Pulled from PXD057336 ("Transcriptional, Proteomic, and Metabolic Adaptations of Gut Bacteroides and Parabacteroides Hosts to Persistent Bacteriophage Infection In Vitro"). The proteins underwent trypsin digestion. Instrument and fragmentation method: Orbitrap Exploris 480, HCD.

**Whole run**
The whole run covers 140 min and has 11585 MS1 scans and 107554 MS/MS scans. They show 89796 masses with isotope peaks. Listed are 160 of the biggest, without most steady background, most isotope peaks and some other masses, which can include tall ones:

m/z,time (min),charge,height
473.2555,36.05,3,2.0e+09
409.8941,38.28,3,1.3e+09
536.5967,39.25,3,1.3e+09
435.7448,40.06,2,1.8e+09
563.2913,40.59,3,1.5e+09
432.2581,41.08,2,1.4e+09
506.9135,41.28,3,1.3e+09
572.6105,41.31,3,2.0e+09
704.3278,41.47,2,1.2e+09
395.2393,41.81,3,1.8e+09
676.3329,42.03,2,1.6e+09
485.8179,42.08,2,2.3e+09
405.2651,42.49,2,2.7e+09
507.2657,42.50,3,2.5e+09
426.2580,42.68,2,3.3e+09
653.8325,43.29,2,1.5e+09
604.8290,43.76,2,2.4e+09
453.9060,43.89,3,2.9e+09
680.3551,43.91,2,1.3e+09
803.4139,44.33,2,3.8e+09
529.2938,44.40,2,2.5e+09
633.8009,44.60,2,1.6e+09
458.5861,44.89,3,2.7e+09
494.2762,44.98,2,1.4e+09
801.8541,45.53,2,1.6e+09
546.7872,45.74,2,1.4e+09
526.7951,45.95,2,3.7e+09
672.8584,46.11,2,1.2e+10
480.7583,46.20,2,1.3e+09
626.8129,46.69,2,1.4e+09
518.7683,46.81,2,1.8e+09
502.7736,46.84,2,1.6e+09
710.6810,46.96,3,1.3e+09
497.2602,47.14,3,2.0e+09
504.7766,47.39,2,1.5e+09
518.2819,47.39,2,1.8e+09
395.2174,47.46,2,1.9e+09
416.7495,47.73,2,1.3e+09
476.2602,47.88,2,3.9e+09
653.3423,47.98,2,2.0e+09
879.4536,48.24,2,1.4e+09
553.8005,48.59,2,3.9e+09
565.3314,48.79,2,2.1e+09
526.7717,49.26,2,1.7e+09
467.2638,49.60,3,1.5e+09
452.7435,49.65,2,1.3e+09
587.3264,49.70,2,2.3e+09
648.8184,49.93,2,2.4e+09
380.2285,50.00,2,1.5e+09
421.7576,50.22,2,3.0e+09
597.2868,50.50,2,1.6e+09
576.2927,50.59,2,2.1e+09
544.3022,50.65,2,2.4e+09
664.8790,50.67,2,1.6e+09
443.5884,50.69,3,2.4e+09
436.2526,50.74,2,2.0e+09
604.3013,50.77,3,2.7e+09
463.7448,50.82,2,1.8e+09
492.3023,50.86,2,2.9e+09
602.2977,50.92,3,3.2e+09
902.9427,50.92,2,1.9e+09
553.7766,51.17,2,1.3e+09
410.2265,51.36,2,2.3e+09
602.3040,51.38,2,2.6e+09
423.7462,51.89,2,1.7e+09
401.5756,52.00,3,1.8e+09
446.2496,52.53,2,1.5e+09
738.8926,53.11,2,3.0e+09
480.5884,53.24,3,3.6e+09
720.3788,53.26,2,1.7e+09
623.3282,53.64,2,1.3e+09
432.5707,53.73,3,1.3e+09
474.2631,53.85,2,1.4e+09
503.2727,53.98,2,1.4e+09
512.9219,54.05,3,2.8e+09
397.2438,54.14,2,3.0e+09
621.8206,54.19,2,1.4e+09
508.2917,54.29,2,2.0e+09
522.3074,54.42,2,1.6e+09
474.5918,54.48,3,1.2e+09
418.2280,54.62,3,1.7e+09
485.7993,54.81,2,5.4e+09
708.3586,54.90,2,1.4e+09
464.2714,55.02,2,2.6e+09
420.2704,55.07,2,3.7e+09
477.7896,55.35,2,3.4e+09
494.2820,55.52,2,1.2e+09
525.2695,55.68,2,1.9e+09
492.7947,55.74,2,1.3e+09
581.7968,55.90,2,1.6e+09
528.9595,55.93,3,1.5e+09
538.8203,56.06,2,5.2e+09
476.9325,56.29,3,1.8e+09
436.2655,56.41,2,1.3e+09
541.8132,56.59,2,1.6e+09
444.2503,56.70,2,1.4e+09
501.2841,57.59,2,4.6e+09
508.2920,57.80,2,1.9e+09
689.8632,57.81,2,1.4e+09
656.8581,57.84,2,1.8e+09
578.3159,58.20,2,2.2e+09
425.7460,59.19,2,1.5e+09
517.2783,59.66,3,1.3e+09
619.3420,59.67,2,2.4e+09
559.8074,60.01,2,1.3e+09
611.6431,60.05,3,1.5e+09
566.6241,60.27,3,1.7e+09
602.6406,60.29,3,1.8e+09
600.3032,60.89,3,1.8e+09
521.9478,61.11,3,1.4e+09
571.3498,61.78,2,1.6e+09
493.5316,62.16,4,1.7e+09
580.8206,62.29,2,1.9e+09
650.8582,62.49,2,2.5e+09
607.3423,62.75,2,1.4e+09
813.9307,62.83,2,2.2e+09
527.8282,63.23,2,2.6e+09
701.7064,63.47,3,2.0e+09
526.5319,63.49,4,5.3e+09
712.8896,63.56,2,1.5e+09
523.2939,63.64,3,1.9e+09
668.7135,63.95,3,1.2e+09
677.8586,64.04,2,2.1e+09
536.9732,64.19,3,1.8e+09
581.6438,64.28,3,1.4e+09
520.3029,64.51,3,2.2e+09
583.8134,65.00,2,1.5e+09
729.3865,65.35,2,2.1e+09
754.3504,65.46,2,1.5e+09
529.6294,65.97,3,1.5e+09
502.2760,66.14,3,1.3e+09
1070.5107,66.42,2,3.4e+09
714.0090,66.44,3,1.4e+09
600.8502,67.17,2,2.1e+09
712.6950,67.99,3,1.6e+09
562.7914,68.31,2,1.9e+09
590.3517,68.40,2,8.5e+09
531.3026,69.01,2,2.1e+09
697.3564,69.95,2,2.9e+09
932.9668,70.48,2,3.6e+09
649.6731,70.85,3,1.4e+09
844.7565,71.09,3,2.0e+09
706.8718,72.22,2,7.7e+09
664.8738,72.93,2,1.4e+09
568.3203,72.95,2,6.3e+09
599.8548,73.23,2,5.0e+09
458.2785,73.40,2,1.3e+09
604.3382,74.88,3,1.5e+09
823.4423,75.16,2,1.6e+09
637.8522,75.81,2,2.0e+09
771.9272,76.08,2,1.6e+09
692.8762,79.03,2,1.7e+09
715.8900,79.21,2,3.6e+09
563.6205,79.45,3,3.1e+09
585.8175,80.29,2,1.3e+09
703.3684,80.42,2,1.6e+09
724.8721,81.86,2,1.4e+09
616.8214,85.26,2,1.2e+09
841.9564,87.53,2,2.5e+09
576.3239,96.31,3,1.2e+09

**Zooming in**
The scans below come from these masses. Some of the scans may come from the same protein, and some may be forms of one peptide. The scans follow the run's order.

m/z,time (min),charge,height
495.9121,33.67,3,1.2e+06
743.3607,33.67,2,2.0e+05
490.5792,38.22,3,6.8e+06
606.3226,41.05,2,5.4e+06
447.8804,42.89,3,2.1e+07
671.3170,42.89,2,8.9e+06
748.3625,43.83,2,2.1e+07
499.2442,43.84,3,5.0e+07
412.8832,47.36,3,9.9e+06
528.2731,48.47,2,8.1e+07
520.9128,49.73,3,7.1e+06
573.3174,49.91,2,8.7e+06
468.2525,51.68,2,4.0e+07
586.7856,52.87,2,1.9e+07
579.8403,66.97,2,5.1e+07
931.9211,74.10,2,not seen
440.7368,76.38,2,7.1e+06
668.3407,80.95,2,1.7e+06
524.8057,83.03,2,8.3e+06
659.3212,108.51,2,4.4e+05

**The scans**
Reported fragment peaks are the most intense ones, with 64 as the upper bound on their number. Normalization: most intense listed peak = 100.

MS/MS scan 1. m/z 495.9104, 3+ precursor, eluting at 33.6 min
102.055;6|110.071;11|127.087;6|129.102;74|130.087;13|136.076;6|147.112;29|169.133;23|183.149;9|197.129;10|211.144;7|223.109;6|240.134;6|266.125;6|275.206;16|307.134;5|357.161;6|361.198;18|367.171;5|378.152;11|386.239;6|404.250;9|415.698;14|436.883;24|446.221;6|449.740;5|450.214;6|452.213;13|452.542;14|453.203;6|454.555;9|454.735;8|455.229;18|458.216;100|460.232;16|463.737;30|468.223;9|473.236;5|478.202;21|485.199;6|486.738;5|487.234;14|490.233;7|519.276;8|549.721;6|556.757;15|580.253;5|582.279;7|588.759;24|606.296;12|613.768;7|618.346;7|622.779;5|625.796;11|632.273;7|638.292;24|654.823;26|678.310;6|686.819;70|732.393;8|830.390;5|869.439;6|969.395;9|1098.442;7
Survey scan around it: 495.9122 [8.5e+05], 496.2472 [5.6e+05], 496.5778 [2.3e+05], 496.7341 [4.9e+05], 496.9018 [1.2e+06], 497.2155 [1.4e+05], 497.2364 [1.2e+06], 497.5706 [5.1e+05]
Assigned peaks: imm E at 102.055, imm H at 110.071, y1-H2O at 129.102, y1-NH3 at 130.087, y1 at 147.112, a2 at 183.149, b2 at 211.144, y2 at 275.206, int(PVC(+57.02)) at 357.161, y3-H2O at 386.239, y3 at 404.250, y11³⁺ at 458.216, parent-NH3³⁺ at 490.233, y4 at 519.276, y9-CH4SO²⁺ at 556.757, y9-NH3²⁺ at 580.253, y9²⁺ at 588.759, y10-CH4SO²⁺ at 606.296, y5 at 618.346, y10²⁺ at 638.292, y11-CH4SO²⁺ at 654.823, y11-NH3²⁺ at 678.310, y11²⁺ at 686.819, y6 at 732.393, y7 at 869.439
Match: IPVC(+57.02)M(+15.99)HNVDEKK [99%]
From: L-fucose isomerase (fucI, A0AAQ0LR05, Bacteroides intestinalis)

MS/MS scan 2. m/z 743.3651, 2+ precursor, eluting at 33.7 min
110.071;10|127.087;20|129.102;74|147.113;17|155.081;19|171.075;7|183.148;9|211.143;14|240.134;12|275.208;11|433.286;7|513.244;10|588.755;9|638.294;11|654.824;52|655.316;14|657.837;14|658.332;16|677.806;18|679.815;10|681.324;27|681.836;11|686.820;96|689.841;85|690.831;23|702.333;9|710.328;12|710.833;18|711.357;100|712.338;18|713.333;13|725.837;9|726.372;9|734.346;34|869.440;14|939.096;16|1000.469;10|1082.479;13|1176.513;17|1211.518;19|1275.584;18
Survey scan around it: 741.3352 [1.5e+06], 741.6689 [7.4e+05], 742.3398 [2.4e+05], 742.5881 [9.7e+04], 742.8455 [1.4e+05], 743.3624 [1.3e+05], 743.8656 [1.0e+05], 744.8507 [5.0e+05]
Same neutral mass as scan 1, in a different charge state and at about the same time. Recurring here: that scan's b2, y1, y2, y7, y9²⁺, y10²⁺ and y11²⁺.
Assigned peaks: imm H at 110.071, y1-H2O at 129.102, y1 at 147.113, a2 at 183.148, b2 at 211.143, y2 at 275.208, y9²⁺ at 588.755, y10²⁺ at 638.294, y11-CH4SO²⁺ at 654.824, y11²⁺ at 686.820, y7 at 869.440, b9 at 1082.479, y9 at 1176.513, b10 at 1211.518, y10 at 1275.584
Match: IPVC(+57.02)M(+15.99)HNVDEKK [99%]
From: L-fucose isomerase (fucI, A0AAQ0LR05, Bacteroides intestinalis)

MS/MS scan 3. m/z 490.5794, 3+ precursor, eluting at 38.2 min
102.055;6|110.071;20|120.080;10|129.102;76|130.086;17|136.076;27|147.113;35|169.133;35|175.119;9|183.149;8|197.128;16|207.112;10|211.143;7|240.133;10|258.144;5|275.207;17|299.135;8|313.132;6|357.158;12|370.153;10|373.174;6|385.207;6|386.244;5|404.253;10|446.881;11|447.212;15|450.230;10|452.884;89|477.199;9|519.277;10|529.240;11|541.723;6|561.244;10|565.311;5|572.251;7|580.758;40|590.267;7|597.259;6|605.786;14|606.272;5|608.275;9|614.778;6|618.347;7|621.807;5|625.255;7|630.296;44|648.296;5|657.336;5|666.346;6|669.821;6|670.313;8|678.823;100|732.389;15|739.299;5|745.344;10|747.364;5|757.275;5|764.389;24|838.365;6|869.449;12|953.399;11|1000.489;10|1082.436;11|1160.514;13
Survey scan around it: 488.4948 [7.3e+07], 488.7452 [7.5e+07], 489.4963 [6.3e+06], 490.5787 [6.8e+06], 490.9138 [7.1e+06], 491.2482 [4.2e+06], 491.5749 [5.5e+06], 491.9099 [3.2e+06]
Relative to scan 1, the neutral mass is about 15.99 Da lighter. Shared peaks include that scan's b2, y1, y2, y3, y4, y5, y6 and y7. Shifted by that mass, divided by the ion's charge: scan 1's y9²⁺ to 580.758, y10²⁺ to 630.296, y11²⁺ to 678.823, y11³⁺ to 452.884.
Assigned peaks: imm E at 102.055, imm H at 110.071, y1-H2O at 129.102, y1-NH3 at 130.086, y1 at 147.113, int(PV-CO) at 169.133, a2 at 183.149, int(PV) at 197.128, b2 at 211.143, int(EK-H2O) at 240.133, int(EK) at 258.144, y2 at 275.207, int(PVC(+57.02)) at 357.158, int(DEK) at 373.174, y3-H2O at 386.244, y3 at 404.253, y11³⁺ at 452.884, y4 at 519.277, y9-NH3²⁺ at 572.251, y9²⁺ at 580.758, y5 at 618.347, int(PVC(+57.02)MH) at 625.255, y10²⁺ at 630.296, y11-H2O²⁺ at 669.821, y11-NH3²⁺ at 670.313, y11²⁺ at 678.823, y6 at 732.389, int(PVC(+57.02)MHN) at 739.299, y7 at 869.449, y8 at 1000.489, y9 at 1160.514
Match: IPVC(+57.02)MHNVDEKK [99%]
From: L-fucose isomerase (fucI, A0AAQ0LR05, Bacteroides intestinalis)

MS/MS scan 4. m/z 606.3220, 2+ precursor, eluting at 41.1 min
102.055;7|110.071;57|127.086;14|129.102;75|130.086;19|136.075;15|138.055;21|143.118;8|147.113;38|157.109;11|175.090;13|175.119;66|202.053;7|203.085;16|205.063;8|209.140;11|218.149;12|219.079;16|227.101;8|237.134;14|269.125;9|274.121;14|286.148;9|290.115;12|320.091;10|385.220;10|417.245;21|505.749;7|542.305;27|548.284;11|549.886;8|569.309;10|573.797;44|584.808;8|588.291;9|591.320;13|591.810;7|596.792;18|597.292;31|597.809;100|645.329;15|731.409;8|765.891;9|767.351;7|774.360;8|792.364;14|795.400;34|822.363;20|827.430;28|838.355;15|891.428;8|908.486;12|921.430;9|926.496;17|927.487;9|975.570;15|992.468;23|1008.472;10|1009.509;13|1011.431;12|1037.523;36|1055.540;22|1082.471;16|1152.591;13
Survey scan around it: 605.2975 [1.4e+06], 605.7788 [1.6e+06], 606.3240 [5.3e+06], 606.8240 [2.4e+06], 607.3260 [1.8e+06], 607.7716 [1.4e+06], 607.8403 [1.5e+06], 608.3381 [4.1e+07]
Assigned peaks: imm E at 102.055, y1-H2O at 157.109, y1 at 175.119, b2-NH3 at 269.125, b2 at 286.148, b3 at 385.220, y3 at 417.245, b5 at 569.309, parent-NH3²⁺ at 597.809, b7 at 795.400, y7 at 827.430, b8 at 908.486, y8 at 926.496, b9 at 1037.523, y9 at 1055.540
Match: REVPSPELER [99%]
From: Inositol 2-dehydrogenase (iolG_3, A0A6N2WX21, Bacteroides intestinalis)

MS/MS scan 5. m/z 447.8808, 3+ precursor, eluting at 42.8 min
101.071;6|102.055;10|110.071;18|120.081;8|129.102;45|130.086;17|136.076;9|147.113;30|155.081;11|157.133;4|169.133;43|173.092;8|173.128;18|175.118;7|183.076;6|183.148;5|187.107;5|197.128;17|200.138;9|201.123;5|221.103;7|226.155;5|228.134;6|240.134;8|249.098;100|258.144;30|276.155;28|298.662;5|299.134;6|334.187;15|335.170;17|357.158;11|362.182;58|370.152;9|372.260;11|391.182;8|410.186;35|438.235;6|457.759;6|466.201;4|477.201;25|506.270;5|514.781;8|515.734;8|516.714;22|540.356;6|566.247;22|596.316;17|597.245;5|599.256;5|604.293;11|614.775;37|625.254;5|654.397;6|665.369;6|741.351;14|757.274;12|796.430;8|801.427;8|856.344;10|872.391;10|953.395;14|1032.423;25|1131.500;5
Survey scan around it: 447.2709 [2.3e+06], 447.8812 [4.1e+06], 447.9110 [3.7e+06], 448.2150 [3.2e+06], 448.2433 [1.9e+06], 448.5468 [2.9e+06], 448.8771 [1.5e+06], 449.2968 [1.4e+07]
Against scan 3, this peptide measures about 128.10 Da lighter. Recurring here: scan 3's y1. Moved by the same mass: scan 3's y3 to 276.155 (y2 here), y4 to 391.182 (y3 here), y6 to 604.293 (y5 here), y7 to 741.351 (y6 here), y8 to 872.391 (y7 here).
Assigned peaks: imm E at 102.055, imm H at 110.071, y1-H2O at 129.102, y1-NH3 at 130.086, y1 at 147.113, a2 at 183.148, y2-H2O at 258.144, y2 at 276.155, int(PVC(+57.02)) at 357.158, y3 at 391.182, y10³⁺ at 410.186, int(HNVD) at 466.201, y8²⁺ at 516.714, y9²⁺ at 566.247, y5 at 604.293, y10²⁺ at 614.775, int(PVC(+57.02)MH) at 625.254, y6 at 741.351, y7 at 872.391, y8 at 1032.423, y9 at 1131.500
Match: IPVC(+57.02)MHNVDEK [99%]
From: L-fucose isomerase (fucI, A0AAQ0LR05, Bacteroides intestinalis)

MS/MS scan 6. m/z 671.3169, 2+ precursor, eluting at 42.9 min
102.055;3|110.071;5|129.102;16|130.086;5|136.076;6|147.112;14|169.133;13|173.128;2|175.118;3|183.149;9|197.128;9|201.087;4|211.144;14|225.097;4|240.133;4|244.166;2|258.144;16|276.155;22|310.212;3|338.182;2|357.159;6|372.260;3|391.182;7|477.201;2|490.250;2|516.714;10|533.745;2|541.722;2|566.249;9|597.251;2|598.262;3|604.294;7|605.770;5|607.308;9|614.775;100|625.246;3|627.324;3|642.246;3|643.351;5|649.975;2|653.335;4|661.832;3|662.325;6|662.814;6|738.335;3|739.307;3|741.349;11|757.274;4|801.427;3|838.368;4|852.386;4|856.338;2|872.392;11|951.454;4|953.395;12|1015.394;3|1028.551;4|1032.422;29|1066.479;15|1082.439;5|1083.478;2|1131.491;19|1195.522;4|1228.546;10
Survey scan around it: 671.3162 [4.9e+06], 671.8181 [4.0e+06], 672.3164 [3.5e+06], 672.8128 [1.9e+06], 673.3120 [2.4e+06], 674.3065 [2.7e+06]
The same neutral mass as scan 5, in a different charge state and at about the same time. Shared peaks include scan 5's y5, y6, y7, y8, y8²⁺, y9, y9²⁺ and y10²⁺.
Assigned peaks: imm E at 102.055, imm H at 110.071, y1-H2O at 129.102, y1-NH3 at 130.086, y1 at 147.112, int(PV-CO) at 169.133, a2 at 183.149, int(PV) at 197.128, b2 at 211.144, y2-H2O at 258.144, y2 at 276.155, b3 at 310.212, int(PVC(+57.02)) at 357.159, y3 at 391.182, y4 at 490.250, y8²⁺ at 516.714, b9²⁺ at 533.745, y9²⁺ at 566.249, b10²⁺ at 598.262, y5 at 604.294, y10-H2O²⁺ at 605.770, y10²⁺ at 614.775, b6 at 738.335, y6 at 741.349, b7 at 852.386, y7 at 872.392, b8 at 951.454, y8-NH3 at 1015.394, y8 at 1032.422, b9 at 1066.479, y9 at 1131.491, b10 at 1195.522, y10 at 1228.546
Match: IPVC(+57.02)MHNVDEK [99%]
From: L-fucose isomerase (fucI, A0AAQ0LR05, Bacteroides intestinalis)

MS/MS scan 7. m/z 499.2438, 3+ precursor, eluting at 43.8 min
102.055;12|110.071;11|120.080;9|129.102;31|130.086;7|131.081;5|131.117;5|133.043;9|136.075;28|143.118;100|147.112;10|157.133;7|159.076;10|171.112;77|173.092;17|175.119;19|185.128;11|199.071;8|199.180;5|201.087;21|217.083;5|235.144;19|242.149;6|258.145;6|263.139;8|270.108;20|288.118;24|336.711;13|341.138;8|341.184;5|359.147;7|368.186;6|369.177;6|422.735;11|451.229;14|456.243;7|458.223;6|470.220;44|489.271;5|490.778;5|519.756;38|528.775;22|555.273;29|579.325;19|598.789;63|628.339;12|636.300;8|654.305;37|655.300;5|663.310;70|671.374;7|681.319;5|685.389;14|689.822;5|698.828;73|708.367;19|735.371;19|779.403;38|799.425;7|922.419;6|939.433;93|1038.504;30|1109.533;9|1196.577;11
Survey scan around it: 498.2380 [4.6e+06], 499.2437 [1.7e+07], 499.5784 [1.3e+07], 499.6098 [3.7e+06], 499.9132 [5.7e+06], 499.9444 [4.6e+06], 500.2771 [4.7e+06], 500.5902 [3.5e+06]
Assigned peaks: imm E at 102.055, imm F at 120.080, int(SA-CO) at 131.081, imm C(cam) at 133.043, a2 at 143.118, int(SA) at 159.076, b2 at 171.112, int(AE-CO) at 173.092, y1 at 175.119, int(ES-H2O) at 199.071, int(AE) at 201.087, int(ES) at 217.083, int(EK) at 258.145, int(AES-H2O) at 270.108, int(AES) at 288.118, b4-H2O at 369.177, y3 at 451.229, b5 at 458.223, y7²⁺ at 470.220, y8²⁺ at 519.756, y9²⁺ at 555.273, y4 at 579.325, y10²⁺ at 598.789, y11-H2O²⁺ at 654.305, y11²⁺ at 663.310, y12-H2O²⁺ at 689.822, y12²⁺ at 698.828, y5 at 708.367, y6 at 779.403, y7 at 939.433, y8 at 1038.504, y9 at 1109.533, y10 at 1196.577
Match: VAESAVC(+57.02)AEKFER [99%]
From: L-fucose isomerase (fucI, A0AAQ0LR05, Bacteroides intestinalis)

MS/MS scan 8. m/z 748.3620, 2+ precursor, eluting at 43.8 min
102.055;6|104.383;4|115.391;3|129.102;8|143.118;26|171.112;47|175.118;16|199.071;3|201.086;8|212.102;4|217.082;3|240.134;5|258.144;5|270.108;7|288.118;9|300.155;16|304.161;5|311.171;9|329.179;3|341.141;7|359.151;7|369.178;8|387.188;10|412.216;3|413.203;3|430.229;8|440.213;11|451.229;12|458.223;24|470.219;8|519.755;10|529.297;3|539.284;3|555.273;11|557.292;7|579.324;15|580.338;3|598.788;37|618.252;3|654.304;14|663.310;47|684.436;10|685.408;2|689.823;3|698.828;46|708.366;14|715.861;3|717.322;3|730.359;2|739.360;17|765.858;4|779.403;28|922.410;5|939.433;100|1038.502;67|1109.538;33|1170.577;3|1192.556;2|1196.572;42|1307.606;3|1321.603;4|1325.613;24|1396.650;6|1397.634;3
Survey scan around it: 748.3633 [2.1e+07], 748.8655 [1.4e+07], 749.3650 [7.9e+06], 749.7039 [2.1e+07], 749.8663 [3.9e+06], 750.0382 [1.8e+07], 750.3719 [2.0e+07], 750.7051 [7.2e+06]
The same neutral mass as scan 7, in a different charge state and at about the same time. Shared peaks include scan 7's y8, y8²⁺, y9, y9²⁺, y10, y10²⁺, y11²⁺ and y12²⁺.
Assigned peaks: imm E at 102.055, a2 at 143.118, b2 at 171.112, y1 at 175.118, int(ES-H2O) at 199.071, int(AE) at 201.086, int(ES) at 217.082, int(EK-H2O) at 240.134, int(EK) at 258.144, int(AES-H2O) at 270.108, int(AES) at 288.118, b3 at 300.155, y2 at 304.161, int(AEK-H2O) at 311.171, int(AEK) at 329.179, b4-H2O at 369.178, b4 at 387.188, a5 at 430.229, b5-H2O at 440.213, y3 at 451.229, b5 at 458.223, y7²⁺ at 470.219, y8²⁺ at 519.755, a6 at 529.297, b6-H2O at 539.284, y9²⁺ at 555.273, b6 at 557.292, y4 at 579.324, y10²⁺ at 598.788, y11-H2O²⁺ at 654.304, y11²⁺ at 663.310, y12-H2O²⁺ at 689.823, y12²⁺ at 698.828, y5 at 708.366, b7 at 717.322, parent-H2O²⁺ at 739.360, y6 at 779.403, y7-NH3 at 922.410, y7 at 939.433, y8 at 1038.502, y9 at 1109.538, b11 at 1192.556, y10 at 1196.572, y11-H2O at 1307.606, b12 at 1321.603, y11 at 1325.613, y12 at 1396.650
Match: VAESAVC(+57.02)AEKFER [99%]
From: L-fucose isomerase (fucI, A0AAQ0LR05, Bacteroides intestinalis)

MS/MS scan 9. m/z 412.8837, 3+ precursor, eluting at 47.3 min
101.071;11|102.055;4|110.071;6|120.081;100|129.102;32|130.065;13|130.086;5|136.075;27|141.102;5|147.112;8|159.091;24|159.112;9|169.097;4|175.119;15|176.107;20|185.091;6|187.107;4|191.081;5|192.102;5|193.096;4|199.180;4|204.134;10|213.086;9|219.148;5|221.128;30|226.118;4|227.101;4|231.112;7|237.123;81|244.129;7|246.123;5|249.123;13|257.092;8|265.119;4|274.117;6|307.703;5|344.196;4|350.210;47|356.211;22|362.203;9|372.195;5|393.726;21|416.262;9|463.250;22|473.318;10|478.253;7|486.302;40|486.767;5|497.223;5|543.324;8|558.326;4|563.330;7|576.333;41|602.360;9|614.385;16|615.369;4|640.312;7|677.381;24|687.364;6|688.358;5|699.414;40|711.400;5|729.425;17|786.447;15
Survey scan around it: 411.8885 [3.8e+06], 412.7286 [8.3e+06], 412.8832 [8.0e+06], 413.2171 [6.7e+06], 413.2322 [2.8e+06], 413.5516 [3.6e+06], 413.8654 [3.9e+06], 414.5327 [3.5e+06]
Assigned peaks: imm E at 102.055, imm Y at 136.075, imm W at 159.091, y1 at 175.119, a2 at 237.123, b2 at 265.119, y6²⁺ at 350.210, y7²⁺ at 393.726, y4 at 473.318, y8-NH3²⁺ at 478.253, y8²⁺ at 486.767, y5 at 602.360, y6 at 699.414, y7 at 786.447
Match: TYWSPEAVKR [98%]
From: L-fucose isomerase (fucI, A0AAQ0LR05, Bacteroides intestinalis)
Probable co-eluting peptide: FTLTGTGK [z=2] - y1 at 147.112, y2 at 204.134, b2 at 249.123, y4 at 362.203, y5 at 463.250, y6 at 576.333, y7 at 677.381

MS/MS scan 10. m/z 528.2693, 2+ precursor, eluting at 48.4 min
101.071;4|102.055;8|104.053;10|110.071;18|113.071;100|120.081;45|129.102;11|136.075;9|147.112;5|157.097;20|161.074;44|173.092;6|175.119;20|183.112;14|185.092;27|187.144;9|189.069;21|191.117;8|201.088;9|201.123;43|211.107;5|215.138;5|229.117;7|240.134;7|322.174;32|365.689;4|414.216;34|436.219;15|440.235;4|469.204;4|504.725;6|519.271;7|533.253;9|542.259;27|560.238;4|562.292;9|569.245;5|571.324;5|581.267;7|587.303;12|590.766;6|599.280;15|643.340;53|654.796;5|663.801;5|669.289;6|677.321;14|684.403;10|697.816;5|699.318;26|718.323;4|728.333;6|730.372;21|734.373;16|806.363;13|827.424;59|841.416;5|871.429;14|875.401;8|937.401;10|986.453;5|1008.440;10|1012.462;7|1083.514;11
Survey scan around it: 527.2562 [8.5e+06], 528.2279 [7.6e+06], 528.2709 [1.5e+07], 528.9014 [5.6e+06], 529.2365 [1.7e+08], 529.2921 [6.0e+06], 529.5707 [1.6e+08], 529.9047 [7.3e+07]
Compared with scan 4, this peptide measures about 156.11 Da lighter. The peaks in common include that scan's y1 and y7. Shifted by that mass: scan 4's b3 to 229.117 (b2 here).
Assigned peaks: a1 at 102.055, y1 at 175.119, a2 at 201.123, b2-H2O at 211.107, b2 at 229.117, y5²⁺ at 322.174, y6²⁺ at 365.689, y7²⁺ at 414.216, parent-H2O²⁺ at 519.271, y5 at 643.340, y6 at 730.372, b7-H2O at 734.373, y7 at 827.424
Match: EVPSPELER [95%]
From: Inositol 2-dehydrogenase (iolG_3, A0A6N2WX21, Bacteroides intestinalis)
Probable co-eluting peptide: GMAENPDHFFQHR [z=3] - b2 at 189.069, y3 at 440.235, y4 at 587.303, y6 at 871.429, y7 at 986.453, y8 at 1083.514

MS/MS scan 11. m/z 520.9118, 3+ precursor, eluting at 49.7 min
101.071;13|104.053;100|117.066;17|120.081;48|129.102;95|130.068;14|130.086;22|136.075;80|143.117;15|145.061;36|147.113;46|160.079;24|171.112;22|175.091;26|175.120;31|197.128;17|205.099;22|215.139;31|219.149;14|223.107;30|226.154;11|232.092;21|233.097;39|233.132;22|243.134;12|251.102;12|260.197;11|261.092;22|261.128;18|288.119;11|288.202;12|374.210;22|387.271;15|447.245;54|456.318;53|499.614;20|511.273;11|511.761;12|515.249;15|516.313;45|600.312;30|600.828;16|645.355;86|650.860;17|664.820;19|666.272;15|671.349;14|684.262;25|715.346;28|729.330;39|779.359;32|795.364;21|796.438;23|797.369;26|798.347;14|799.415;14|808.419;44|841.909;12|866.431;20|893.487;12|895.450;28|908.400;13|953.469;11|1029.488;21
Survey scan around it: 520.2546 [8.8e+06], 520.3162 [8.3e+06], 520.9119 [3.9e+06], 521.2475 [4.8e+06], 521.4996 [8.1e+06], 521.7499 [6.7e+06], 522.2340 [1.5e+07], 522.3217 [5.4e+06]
Assigned peaks: imm M at 104.053, imm F at 120.081, y1-H2O at 129.102, y1-NH3 at 130.086, imm Y at 136.075, y1 at 147.113, a2 at 205.099, b2 at 233.097, int(TEG) at 288.119, y8²⁺ at 515.249, y10²⁺ at 600.312, y11²⁺ at 664.820, y12²⁺ at 715.346, y7 at 866.431, y8 at 1029.488
Match: MTEGIYDKEEFAK [99%]
From: L-fucose isomerase (fucI, A0AAQ0LR05, Bacteroides intestinalis)
Probable co-eluting peptide: SGSYEEVLR [z=2] - b2 at 145.061, y1 at 175.120, b3 at 232.092, y2 at 288.202, y3 at 387.271, y4 at 516.313, y5 at 645.355, y6 at 808.419, y7 at 895.450

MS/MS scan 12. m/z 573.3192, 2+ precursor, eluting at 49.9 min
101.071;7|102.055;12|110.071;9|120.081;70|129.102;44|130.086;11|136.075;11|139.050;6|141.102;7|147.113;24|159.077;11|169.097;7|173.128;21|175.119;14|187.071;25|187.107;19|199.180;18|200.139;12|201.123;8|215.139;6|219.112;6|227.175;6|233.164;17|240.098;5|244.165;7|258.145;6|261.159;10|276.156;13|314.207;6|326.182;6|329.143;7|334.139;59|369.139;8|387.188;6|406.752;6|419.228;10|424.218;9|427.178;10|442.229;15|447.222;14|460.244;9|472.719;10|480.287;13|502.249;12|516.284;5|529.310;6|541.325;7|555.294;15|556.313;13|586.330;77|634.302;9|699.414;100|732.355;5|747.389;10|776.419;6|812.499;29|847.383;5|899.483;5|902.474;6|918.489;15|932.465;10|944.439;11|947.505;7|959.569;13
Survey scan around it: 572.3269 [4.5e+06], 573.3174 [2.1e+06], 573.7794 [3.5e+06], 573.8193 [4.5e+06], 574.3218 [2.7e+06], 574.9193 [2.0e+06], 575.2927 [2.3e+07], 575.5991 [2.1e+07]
Assigned peaks: imm E at 102.055, imm F at 120.081, y1-H2O at 129.102, y1-NH3 at 130.086, y1 at 147.113, a2 at 159.077, b2 at 187.071, int(IL-CO) at 199.180, int(IL) at 227.175, int(FI-CO) at 233.164, y2 at 244.165, int(FI) at 261.159, b3 at 334.139, y7²⁺ at 406.752, a4 at 419.228, b4 at 447.222, y8²⁺ at 480.287, y4 at 529.310, y5 at 586.330, y6 at 699.414, y7 at 812.499, b8 at 902.474, y8 at 959.569
Match: GEFILGERPK [95%]
From: Inositol 2-dehydrogenase (iolG_3, A0A6N2WX21, Bacteroides intestinalis)

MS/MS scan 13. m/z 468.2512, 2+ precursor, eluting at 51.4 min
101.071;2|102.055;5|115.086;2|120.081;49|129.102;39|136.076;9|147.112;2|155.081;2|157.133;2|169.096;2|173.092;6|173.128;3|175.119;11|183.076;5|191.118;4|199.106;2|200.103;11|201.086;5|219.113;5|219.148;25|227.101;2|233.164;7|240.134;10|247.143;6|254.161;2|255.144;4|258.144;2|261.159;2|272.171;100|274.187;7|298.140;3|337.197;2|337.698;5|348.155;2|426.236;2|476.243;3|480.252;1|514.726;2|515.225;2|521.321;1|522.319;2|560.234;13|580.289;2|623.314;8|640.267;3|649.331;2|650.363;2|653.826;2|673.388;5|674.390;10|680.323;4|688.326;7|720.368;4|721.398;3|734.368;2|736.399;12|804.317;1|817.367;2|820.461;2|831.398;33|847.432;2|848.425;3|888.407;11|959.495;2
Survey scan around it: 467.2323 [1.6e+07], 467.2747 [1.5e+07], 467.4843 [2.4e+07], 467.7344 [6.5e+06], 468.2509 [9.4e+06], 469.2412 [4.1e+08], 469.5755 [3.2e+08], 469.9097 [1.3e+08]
Assigned peaks: imm Q at 101.071, imm F at 120.081, y1 at 175.119, b2-NH3 at 183.076, b2 at 200.103, y2 at 274.187, y4 at 476.243, y5 at 623.314, y6 at 736.399, y7-NH3 at 847.432
Match: AQIFSDVR [75%]; alternatively something else [25%]
From: L-fucose isomerase (fucI, A0AAQ0LR05, Bacteroides intestinalis), if the peptide is right
Probable co-eluting peptide: QADREGYPEVAEAFKR [z=4] - y4 at 521.321, y5 at 650.363, y6 at 721.398, y7 at 820.461

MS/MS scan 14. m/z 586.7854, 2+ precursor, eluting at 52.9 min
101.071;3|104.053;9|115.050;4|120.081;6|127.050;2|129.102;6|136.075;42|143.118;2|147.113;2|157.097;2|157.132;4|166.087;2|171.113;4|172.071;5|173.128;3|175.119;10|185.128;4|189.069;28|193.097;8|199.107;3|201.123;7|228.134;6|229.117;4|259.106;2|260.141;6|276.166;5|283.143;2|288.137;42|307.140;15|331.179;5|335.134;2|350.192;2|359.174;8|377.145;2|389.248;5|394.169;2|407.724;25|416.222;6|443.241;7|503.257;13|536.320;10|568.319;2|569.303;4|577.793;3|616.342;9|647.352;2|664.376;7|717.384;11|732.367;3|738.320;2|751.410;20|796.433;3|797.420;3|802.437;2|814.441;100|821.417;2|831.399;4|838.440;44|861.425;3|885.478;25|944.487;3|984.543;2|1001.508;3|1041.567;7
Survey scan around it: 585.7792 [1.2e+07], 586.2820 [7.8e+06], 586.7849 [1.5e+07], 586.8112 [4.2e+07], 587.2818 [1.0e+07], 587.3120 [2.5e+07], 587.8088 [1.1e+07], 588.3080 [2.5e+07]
Assigned peaks: imm Q at 101.071, b2 at 115.050, imm F at 120.081, imm Y at 136.075, b3 at 172.071, y1 at 175.119, y2 at 276.166, a4 at 307.140, b4 at 335.134, y3 at 389.248, y4 at 536.320, y5-NH3 at 647.352, y5 at 664.376, y6 at 751.410, y7-NH3 at 821.417, y7 at 838.440, y8 at 1001.508
Match: GGGYSSQFLTR [99%]
From: a variant or close relative of L-fucose isomerase (fucI, A0AAQ0LR05, Bacteroides intestinalis)
Probable co-eluting peptide: MGVAPTISGPSR [z=2] - b2 at 189.069, b3 at 288.137, b4 at 359.174, y4 at 416.222, y5 at 503.257, y6 at 616.342, y7 at 717.384, y8 at 814.441, y9 at 885.478, y10 at 984.543, y11 at 1041.567

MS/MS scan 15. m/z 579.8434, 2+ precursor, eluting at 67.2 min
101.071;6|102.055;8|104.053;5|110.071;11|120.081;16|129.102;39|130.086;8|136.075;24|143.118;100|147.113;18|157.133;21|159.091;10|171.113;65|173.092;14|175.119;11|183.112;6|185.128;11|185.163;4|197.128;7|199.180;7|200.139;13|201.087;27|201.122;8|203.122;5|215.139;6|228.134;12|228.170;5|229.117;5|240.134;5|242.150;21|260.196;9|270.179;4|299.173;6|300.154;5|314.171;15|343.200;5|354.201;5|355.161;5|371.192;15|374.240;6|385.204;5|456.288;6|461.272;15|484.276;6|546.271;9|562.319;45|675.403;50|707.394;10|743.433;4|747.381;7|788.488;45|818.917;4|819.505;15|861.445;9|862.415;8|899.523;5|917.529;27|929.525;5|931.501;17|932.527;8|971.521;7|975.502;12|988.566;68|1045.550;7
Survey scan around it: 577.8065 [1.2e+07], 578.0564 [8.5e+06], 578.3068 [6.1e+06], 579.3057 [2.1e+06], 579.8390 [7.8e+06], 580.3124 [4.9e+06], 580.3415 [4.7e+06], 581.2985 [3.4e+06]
Assigned peaks: imm E at 102.055, y1-H2O at 129.102, y1-NH3 at 130.086, a2 at 143.118, y1 at 147.113, b2 at 171.113, int(AE-CO) at 173.092, int(IT-H2O) at 197.128, int(NL-CO) at 200.139, int(AE) at 201.087, int(IT) at 215.139, int(NL) at 228.134, b3 at 242.150, y2 at 260.196, int(VAE) at 300.154, int(AEL) at 314.171, a4 at 343.200, b4 at 371.192, y3 at 374.240, y4 at 461.272, b5 at 484.276, y5 at 562.319, y6 at 675.403, y7 at 788.488, y8-H2O at 899.523, y8 at 917.529, y9 at 988.566
Match: AVAELITSNLK [90%]
From: L-fucose isomerase (fucI, A0AAQ0LR05, Bacteroides intestinalis)

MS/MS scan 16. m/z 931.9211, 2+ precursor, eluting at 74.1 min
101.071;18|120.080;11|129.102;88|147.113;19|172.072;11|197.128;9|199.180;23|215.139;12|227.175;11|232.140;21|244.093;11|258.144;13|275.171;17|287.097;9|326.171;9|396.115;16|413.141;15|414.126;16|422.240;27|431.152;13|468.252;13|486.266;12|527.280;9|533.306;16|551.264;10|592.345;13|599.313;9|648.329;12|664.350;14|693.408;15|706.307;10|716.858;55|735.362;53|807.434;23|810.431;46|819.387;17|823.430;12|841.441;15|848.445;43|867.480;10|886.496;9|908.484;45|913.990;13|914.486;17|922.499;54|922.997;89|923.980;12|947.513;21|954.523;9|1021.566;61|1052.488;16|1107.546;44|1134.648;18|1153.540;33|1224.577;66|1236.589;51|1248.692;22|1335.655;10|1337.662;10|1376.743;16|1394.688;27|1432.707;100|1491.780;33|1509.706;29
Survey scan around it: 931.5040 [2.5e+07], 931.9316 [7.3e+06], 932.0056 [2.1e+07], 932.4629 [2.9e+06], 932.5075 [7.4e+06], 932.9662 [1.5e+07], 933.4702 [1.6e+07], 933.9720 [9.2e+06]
Assigned peaks: b2 at 172.072, y2 at 232.140, b3 at 287.097, int(PVE) at 326.171, b5-H2O at 413.141, b5-NH3 at 414.126, b5 at 431.152, y5 at 533.306, y6 at 648.329, y13²⁺ at 716.858, y7 at 735.362, y8 at 848.445, y9 at 947.513, y10 at 1107.546, y11 at 1236.589, y12 at 1335.655, y13 at 1432.707
Match: NGDGSPVEC(+57.02)VISDSTIGR [90%]
From: L-fucose isomerase (fucI, A0AAQ0LR05, Bacteroides intestinalis)
Probable co-eluting peptide: ELKDQNILTNTGLFQK [z=2] - y1 at 147.113, y2 at 275.171, y3 at 422.240, y5 at 592.345, y7 at 807.434, b7 at 841.441, y8 at 908.484, b8 at 954.523, y9 at 1021.566, y10 at 1134.648, y11 at 1248.692, y12 at 1376.743, y13 at 1491.780

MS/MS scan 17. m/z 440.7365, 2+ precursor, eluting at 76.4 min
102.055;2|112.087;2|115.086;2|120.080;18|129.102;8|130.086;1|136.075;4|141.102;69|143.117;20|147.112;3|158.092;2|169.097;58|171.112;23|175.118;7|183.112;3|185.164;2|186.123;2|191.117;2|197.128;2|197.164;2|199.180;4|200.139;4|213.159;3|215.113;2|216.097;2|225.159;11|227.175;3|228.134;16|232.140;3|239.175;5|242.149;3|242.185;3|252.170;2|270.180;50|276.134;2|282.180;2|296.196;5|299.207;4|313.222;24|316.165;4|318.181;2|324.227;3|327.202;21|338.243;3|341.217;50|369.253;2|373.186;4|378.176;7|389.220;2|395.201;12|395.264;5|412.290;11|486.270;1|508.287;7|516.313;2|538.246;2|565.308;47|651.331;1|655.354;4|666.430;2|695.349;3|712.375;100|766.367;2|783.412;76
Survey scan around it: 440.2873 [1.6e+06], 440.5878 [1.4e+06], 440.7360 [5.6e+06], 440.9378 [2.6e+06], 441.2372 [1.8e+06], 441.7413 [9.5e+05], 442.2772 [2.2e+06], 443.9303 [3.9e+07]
Assigned peaks: imm R-NH3 at 112.087, imm F at 120.080, imm Y at 136.075, a2 at 141.102, int(GI-CO) at 143.117, y1-NH3 at 158.092, b2 at 169.097, int(GI) at 171.112, y1 at 175.118, y2-NH3 at 215.113, y2 at 232.140, int(AFG) at 276.134, b3 at 316.165, int(FGI) at 318.181, b4 at 373.186, y3-NH3 at 378.176, int(AFGI) at 389.220, y3 at 395.201, b5 at 486.270, y4 at 508.287, y5 at 565.308, y6-NH3 at 695.349, y6 at 712.375, y7 at 783.412
Match: PAFGIYGR [99%]
From: L-fucose isomerase (fucI, A0AAQ0LR05, Bacteroides intestinalis)

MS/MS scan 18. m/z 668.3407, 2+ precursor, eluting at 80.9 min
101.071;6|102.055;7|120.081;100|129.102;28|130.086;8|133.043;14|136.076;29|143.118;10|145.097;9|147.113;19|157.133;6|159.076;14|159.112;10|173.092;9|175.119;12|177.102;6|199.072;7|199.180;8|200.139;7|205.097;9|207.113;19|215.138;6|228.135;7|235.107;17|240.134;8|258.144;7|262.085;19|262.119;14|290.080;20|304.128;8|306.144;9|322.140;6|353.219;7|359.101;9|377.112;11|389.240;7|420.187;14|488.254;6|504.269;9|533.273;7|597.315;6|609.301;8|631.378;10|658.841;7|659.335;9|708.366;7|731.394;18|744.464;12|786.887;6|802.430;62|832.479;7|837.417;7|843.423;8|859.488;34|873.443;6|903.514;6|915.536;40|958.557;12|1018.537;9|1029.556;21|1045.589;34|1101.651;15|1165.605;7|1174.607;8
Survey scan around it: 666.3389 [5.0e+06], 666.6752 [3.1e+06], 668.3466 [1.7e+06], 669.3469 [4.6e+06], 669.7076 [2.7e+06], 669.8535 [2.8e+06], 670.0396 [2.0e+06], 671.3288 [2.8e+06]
Assigned peaks: imm E at 102.055, a1 at 133.043, y1 at 175.119, a2 at 262.085, b2 at 290.080, b3-H2O at 359.101, b3 at 377.112, y5 at 631.378, y6 at 744.464, y7 at 859.488, y8 at 958.557, y9 at 1045.589
Match: C(+57.02)ESVDLTEIIR with an M+1 precursor [99%]
From: L-fucose isomerase (fucI, A0AAQ0LR05, Bacteroides intestinalis)

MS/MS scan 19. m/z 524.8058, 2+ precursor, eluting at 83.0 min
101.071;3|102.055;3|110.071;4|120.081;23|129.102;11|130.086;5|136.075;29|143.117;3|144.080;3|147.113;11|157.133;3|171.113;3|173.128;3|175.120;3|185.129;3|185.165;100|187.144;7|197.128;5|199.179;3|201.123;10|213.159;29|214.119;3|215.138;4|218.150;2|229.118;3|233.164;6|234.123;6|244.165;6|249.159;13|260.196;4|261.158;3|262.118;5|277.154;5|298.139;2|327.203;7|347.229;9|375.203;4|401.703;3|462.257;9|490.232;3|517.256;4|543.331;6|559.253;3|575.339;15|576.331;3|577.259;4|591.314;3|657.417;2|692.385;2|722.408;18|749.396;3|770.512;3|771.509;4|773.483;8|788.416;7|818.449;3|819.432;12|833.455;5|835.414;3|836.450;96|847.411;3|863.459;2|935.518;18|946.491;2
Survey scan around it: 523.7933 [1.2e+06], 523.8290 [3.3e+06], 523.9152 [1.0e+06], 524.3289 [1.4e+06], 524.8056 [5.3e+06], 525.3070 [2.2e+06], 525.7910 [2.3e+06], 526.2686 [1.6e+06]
Assigned peaks: imm F at 120.081, y1-H2O at 129.102, y1-NH3 at 130.086, y1 at 147.113, int(SI-CO) at 173.128, a2 at 185.165, int(SI) at 201.123, b2 at 213.159, int(VN) at 214.119, int(LD) at 229.118, int(FL-CO) at 233.164, int(NF-CO) at 234.123, y2 at 260.196, int(FL) at 261.158, int(NF) at 262.118, b3 at 327.203, y3 at 347.229, int(NFL) at 375.203, y4 at 462.257, int(NFLD) at 490.232, y5 at 575.339, y6 at 722.408, y7 at 836.450, y8 at 935.518
Match: LVNFLDSIK [99%]
From: UDP-2,3-diacylglucosamine diphosphatase (DWW10_01155, A0A412YLJ0, Bacteroides intestinalis)

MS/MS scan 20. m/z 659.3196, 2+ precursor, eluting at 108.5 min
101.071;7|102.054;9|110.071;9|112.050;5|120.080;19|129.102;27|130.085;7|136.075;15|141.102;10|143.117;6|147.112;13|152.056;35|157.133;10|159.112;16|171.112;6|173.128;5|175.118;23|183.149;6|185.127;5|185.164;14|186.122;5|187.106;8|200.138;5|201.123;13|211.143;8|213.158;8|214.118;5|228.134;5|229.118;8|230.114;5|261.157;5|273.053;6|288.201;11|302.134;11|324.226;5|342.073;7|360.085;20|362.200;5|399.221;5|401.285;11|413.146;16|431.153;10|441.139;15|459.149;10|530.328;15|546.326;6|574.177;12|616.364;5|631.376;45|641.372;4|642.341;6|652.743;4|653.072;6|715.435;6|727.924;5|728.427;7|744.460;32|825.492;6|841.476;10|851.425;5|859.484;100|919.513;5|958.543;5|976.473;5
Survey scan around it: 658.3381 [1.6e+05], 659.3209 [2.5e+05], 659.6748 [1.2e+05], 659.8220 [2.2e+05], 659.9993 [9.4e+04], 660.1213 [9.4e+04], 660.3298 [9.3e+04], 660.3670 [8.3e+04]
Assigned peaks: imm E at 102.054, int(SV-CO) at 159.112, y1 at 175.118, int(SV) at 187.106, int(DL-CO) at 201.123, int(DL) at 229.118, b2 at 273.053, y2 at 288.201, int(SVD) at 302.134, b3-H2O at 342.073, b3 at 360.085, y3 at 401.285, b4-H2O at 441.139, b4 at 459.149, y4 at 530.328, b5 at 574.177, y5 at 631.376, y6 at 744.460, y7-H2O at 841.476, y7 at 859.484
Match: C(+39.99)ESVDLTEIIR [75%]; alternatively something else [25%]
From: L-fucose isomerase (fucI, A0AAQ0LR05, Bacteroides intestinalis), if the peptide is right

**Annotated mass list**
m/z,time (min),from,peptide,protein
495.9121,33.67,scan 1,IPVC(+57.02)M(+15.99)HNVDEKK,fucI
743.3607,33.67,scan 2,IPVC(+57.02)M(+15.99)HNVDEKK,fucI
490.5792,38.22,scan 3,IPVC(+57.02)MHNVDEKK,fucI
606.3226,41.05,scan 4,REVPSPELER,Inositol 2-dehydrogenase (A0A6N2WX21)
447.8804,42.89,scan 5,IPVC(+57.02)MHNVDEK,fucI
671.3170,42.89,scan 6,IPVC(+57.02)MHNVDEK,fucI
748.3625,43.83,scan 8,VAESAVC(+57.02)AEKFER,fucI
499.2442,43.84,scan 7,VAESAVC(+57.02)AEKFER,fucI
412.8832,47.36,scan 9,TYWSPEAVKR,fucI
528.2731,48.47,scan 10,EVPSPELER,Inositol 2-dehydrogenase (A0A6N2WX21)
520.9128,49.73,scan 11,MTEGIYDKEEFAK,fucI
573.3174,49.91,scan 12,GEFILGERPK,Inositol 2-dehydrogenase (A0A6N2WX21)
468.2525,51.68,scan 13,AQIFSDVR (uncertain),"fucI, if the peptide is right"
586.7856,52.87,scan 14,GGGYSSQFLTR,a variant or close relative of fucI
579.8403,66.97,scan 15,AVAELITSNLK,fucI
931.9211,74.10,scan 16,NGDGSPVEC(+57.02)VISDSTIGR,fucI
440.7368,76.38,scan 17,PAFGIYGR,fucI
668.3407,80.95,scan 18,C(+57.02)ESVDLTEIIR with an M+1 precursor,fucI
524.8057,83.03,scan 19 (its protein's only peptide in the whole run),LVNFLDSIK,"UDP-2,3-diacylglucosamine diphosphatase (A0A412YLJ0) (rests on one peptide)"
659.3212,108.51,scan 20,C(+39.99)ESVDLTEIIR (uncertain),"fucI, if the peptide is right"

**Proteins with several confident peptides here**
- Scans 1, 2, 3, 5, 6, 7, 8, 9, 11, 14, 15, 16, 17 and 18: 10 peptides of L-fucose isomerase (fucI, A0AAQ0LR05, Bacteroides intestinalis) or of its close relatives. Scans 13 and 20 may belong here too.
- Scans 4, 10 and 12: 3 peptides of Inositol 2-dehydrogenase (iolG_3, A0A6N2WX21, Bacteroides intestinalis). These scans cover residues 201-210 and 352-361 of its 430 residues.